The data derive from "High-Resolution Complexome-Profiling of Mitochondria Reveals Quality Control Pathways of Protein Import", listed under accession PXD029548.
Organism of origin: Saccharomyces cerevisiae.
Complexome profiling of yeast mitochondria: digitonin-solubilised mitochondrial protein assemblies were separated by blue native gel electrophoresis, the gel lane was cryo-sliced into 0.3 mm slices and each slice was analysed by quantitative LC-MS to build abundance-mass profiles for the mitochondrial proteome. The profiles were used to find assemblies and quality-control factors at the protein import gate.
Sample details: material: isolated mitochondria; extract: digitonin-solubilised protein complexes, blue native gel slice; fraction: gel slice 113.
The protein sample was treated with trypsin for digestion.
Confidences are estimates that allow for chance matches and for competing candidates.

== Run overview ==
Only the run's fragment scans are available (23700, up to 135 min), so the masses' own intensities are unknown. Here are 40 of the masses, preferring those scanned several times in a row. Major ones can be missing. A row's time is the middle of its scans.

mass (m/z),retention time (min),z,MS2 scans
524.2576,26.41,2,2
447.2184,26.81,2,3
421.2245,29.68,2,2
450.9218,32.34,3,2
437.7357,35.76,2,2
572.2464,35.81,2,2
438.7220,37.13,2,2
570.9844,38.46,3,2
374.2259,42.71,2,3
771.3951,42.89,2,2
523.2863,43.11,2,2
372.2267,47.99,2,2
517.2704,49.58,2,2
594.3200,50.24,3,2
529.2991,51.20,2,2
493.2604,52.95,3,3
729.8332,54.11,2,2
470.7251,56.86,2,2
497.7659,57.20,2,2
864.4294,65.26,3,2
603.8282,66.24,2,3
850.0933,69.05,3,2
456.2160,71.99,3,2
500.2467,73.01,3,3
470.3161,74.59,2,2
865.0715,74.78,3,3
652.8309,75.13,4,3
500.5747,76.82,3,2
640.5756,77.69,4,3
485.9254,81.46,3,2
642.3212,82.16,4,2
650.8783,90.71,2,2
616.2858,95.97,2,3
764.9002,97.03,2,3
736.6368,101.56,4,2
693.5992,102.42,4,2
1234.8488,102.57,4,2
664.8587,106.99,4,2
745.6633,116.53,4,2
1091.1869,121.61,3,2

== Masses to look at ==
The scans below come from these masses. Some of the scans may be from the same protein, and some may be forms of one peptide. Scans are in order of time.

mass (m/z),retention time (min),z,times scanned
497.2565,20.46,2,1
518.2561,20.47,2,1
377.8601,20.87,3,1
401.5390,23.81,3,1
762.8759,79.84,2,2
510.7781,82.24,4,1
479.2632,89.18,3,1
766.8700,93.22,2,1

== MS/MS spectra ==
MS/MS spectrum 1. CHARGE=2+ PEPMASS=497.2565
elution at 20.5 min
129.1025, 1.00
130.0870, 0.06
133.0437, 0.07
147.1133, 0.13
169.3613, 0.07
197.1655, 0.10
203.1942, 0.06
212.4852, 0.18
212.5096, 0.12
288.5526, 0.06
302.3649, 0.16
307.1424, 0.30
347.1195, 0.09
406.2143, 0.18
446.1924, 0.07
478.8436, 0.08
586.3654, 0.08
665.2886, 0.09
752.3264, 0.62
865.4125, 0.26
Putative IDs: {"KLSGSDVC(+57.02)K": "99%"}
Marked peaks:
147.1133 → y1
307.1424 → y2
406.2143 → y3
665.2886 → y6
752.3264 → y7
865.4125 → y8
129.1025 → y1-H2O
130.0870 → y1-NH3
347.1195 → SGSD internal
133.0437 → immonium C(cam)

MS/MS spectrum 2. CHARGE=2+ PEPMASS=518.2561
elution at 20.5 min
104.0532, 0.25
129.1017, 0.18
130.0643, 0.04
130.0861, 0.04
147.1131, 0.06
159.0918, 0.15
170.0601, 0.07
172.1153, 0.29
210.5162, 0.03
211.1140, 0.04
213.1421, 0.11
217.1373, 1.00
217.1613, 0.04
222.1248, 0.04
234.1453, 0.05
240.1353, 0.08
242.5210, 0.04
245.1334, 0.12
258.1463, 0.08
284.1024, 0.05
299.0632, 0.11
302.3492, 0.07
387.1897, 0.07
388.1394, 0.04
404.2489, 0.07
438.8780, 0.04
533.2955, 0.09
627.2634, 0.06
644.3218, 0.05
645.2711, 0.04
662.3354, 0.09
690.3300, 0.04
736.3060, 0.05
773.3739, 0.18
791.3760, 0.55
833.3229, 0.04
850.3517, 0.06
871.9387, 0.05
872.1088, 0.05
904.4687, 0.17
Putative IDs: {"MIEEEKEK": "99%"}
Marked peaks:
147.1131 → y1
404.2489 → y3
533.2955 → y4
662.3354 → y5
791.3760 → y6
904.4687 → y7
245.1334 → b2
129.1017 → y1-H2O
130.0861 → y1-NH3
258.1463 → y2-H2O
644.3218 → y5-H2O
773.3739 → y6-H2O
387.1897 → y6-H2O 2+
217.1373 → a2
104.0532 → immonium M

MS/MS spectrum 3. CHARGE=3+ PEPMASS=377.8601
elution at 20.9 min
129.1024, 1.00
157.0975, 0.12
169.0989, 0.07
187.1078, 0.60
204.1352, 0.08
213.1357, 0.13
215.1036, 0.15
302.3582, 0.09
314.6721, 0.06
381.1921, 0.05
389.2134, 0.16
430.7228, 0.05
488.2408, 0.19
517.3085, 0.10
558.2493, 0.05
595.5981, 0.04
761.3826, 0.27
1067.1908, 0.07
Putative IDs: {"GVDVDEKGQGK": "99%"}
Marked peaks:
204.1352 → y2
389.2134 → y4
517.3085 → y5
761.3826 → y7
381.1921 → y7 2+
430.7228 → y8 2+
488.2408 → y9 2+
157.0975 → b2
187.1078 → y2-NH3
314.6721 → y6-H2O 2+
129.1024 → a2
215.1036 → VD internal

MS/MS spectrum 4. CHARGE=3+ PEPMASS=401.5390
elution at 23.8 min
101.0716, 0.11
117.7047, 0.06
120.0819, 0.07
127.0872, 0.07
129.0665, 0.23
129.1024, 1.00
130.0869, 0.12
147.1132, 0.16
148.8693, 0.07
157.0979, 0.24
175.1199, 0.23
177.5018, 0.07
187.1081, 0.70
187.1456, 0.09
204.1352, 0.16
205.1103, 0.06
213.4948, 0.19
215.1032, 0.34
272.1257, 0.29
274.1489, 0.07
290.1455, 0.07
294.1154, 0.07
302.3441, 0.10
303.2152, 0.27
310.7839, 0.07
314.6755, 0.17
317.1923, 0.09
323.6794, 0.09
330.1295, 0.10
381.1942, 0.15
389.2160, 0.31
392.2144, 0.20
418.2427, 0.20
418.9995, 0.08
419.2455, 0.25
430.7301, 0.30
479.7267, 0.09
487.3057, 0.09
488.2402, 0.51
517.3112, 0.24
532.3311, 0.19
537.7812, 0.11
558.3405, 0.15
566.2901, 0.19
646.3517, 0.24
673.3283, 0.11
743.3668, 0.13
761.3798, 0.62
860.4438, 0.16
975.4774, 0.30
Against scan 3, the neutral mass is about 71.04 Da heavier. Shared peaks include that scan's y2, y4, y5, y7, y7 2+, y8 2+ and y9 2+.
Putative IDs: {"AGVDVDEKGQGK": "99%"}
Marked peaks:
147.1132 → y1
204.1352 → y2
389.2160 → y4
517.3112 → y5
646.3517 → y6
323.6794 → y6 2+
761.3798 → y7
381.1942 → y7 2+
860.4438 → y8
430.7301 → y8 2+
975.4774 → y9
488.2402 → y9 2+
537.7812 → y10 2+
566.2901 → y11 2+
129.0665 → b2
129.1024 → y1-H2O
130.0869 → y1-NH3
187.1081 → y2-NH3
314.6755 → y6-H2O 2+
743.3668 → y7-H2O
479.7267 → y9-NH3 2+
101.0716 → a2
157.0979 → GV internal
215.1032 → VD internal
272.1257 → GVD internal
330.1295 → DVD internal

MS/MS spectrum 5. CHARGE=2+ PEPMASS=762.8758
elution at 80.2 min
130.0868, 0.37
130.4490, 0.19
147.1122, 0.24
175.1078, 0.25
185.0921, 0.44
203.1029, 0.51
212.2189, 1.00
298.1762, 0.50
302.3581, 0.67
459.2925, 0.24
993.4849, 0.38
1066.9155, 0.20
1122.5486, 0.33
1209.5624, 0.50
Putative IDs: {"TTLSEEEFENVVK": "99%"}
Marked peaks:
147.1122 → y1
459.2925 → y4
993.4849 → y8
1122.5486 → y9
1209.5624 → y10
203.1029 → b2
130.0868 → y1-NH3
185.0921 → b2-H2O
298.1762 → b3-H2O
175.1078 → a2

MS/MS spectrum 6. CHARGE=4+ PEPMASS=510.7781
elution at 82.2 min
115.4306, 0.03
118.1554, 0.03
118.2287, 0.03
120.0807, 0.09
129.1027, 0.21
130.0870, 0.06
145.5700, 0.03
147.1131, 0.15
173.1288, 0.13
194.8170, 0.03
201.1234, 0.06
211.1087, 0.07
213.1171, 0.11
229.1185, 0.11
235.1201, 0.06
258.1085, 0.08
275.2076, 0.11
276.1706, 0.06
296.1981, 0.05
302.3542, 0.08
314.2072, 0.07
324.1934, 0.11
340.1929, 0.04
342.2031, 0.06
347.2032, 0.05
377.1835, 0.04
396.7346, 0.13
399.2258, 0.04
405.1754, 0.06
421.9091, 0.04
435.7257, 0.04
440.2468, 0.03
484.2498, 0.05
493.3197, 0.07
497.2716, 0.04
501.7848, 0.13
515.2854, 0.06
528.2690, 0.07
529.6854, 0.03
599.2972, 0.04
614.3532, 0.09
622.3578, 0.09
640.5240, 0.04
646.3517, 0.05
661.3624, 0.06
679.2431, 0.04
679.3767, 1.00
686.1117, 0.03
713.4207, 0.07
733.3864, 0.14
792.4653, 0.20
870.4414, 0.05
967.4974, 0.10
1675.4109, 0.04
Putative IDs: {"TGDKLVVVNFPHSIADATR": "99%"}
Marked peaks:
276.1706 → y2
347.2032 → y3
646.3517 → y6
733.3864 → y7
870.4414 → y8
435.7257 → y8 2+
967.4974 → y9
484.2498 → y9 2+
515.2854 → b5
614.3532 → b6
713.4207 → b7
497.2716 → b5-H2O
120.0807 → immonium F

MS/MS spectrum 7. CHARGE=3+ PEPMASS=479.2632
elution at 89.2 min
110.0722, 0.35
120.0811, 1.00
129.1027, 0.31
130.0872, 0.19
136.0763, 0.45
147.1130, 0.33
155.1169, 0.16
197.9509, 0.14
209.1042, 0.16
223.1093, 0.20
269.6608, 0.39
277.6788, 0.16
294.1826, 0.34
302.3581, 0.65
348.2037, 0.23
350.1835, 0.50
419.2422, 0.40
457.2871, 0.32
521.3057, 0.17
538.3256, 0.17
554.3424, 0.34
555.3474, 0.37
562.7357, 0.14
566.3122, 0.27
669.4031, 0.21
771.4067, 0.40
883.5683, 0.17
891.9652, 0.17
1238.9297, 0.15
Putative IDs: {"PIHAFVSYNLFK": "99%"}
Marked peaks:
147.1130 → y1
294.1826 → y2
521.3057 → y4
771.4067 → y6
348.2037 → b3
419.2422 → b4
566.3122 → b5
129.1027 → y1-H2O
130.0872 → y1-NH3
209.1042 → HA internal
110.0722 → immonium H
120.0811 → immonium F
136.0763 → immonium Y

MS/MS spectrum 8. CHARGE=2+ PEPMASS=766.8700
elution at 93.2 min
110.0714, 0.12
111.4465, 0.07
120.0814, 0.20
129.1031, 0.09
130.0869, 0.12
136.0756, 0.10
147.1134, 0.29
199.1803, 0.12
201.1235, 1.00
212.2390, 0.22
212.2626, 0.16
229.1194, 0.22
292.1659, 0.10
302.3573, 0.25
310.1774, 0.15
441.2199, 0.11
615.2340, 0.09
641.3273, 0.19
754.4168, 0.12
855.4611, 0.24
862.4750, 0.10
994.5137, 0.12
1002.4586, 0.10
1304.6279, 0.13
Putative IDs: {"DIDNGYTLSLMYK": "99%"}
Marked peaks:
147.1134 → y1
310.1774 → y2
441.2199 → y3
641.3273 → y5
754.4168 → y6
855.4611 → y7
1304.6279 → y11
229.1194 → b2
129.1031 → y1-H2O
130.0869 → y1-NH3
292.1659 → y2-H2O
201.1235 → a2
136.0756 → immonium Y

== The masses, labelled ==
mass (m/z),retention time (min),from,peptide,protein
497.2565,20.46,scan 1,KLSGSDVC(+57.02)K,AIM36
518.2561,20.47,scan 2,MIEEEKEK,TIM50
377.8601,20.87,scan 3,GVDVDEKGQGK,TIM50
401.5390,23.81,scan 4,AGVDVDEKGQGK,TIM50
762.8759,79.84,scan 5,TTLSEEEFENVVK,AIM36
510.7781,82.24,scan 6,TGDKLVVVNFPHSIADATR,AIM36
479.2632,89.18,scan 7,PIHAFVSYNLFK,TIM50
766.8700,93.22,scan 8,DIDNGYTLSLMYK,TIM50

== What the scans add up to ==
- Scans 1, 5 and 6: 3 peptides of Altered inheritance of mitochondria protein 36, mitochondrial (AIM36, Q03798). These scans cover residues 89-101, 202-220 and 236-244 of its 255 residues.
- Scans 2, 3, 4, 7 and 8: 5 peptides of Mitochondrial import inner membrane translocase subunit TIM50 (TIM50, Q02776). These scans cover residues 64-75, 146-158, 254-265 and 412-419 of its 476 residues.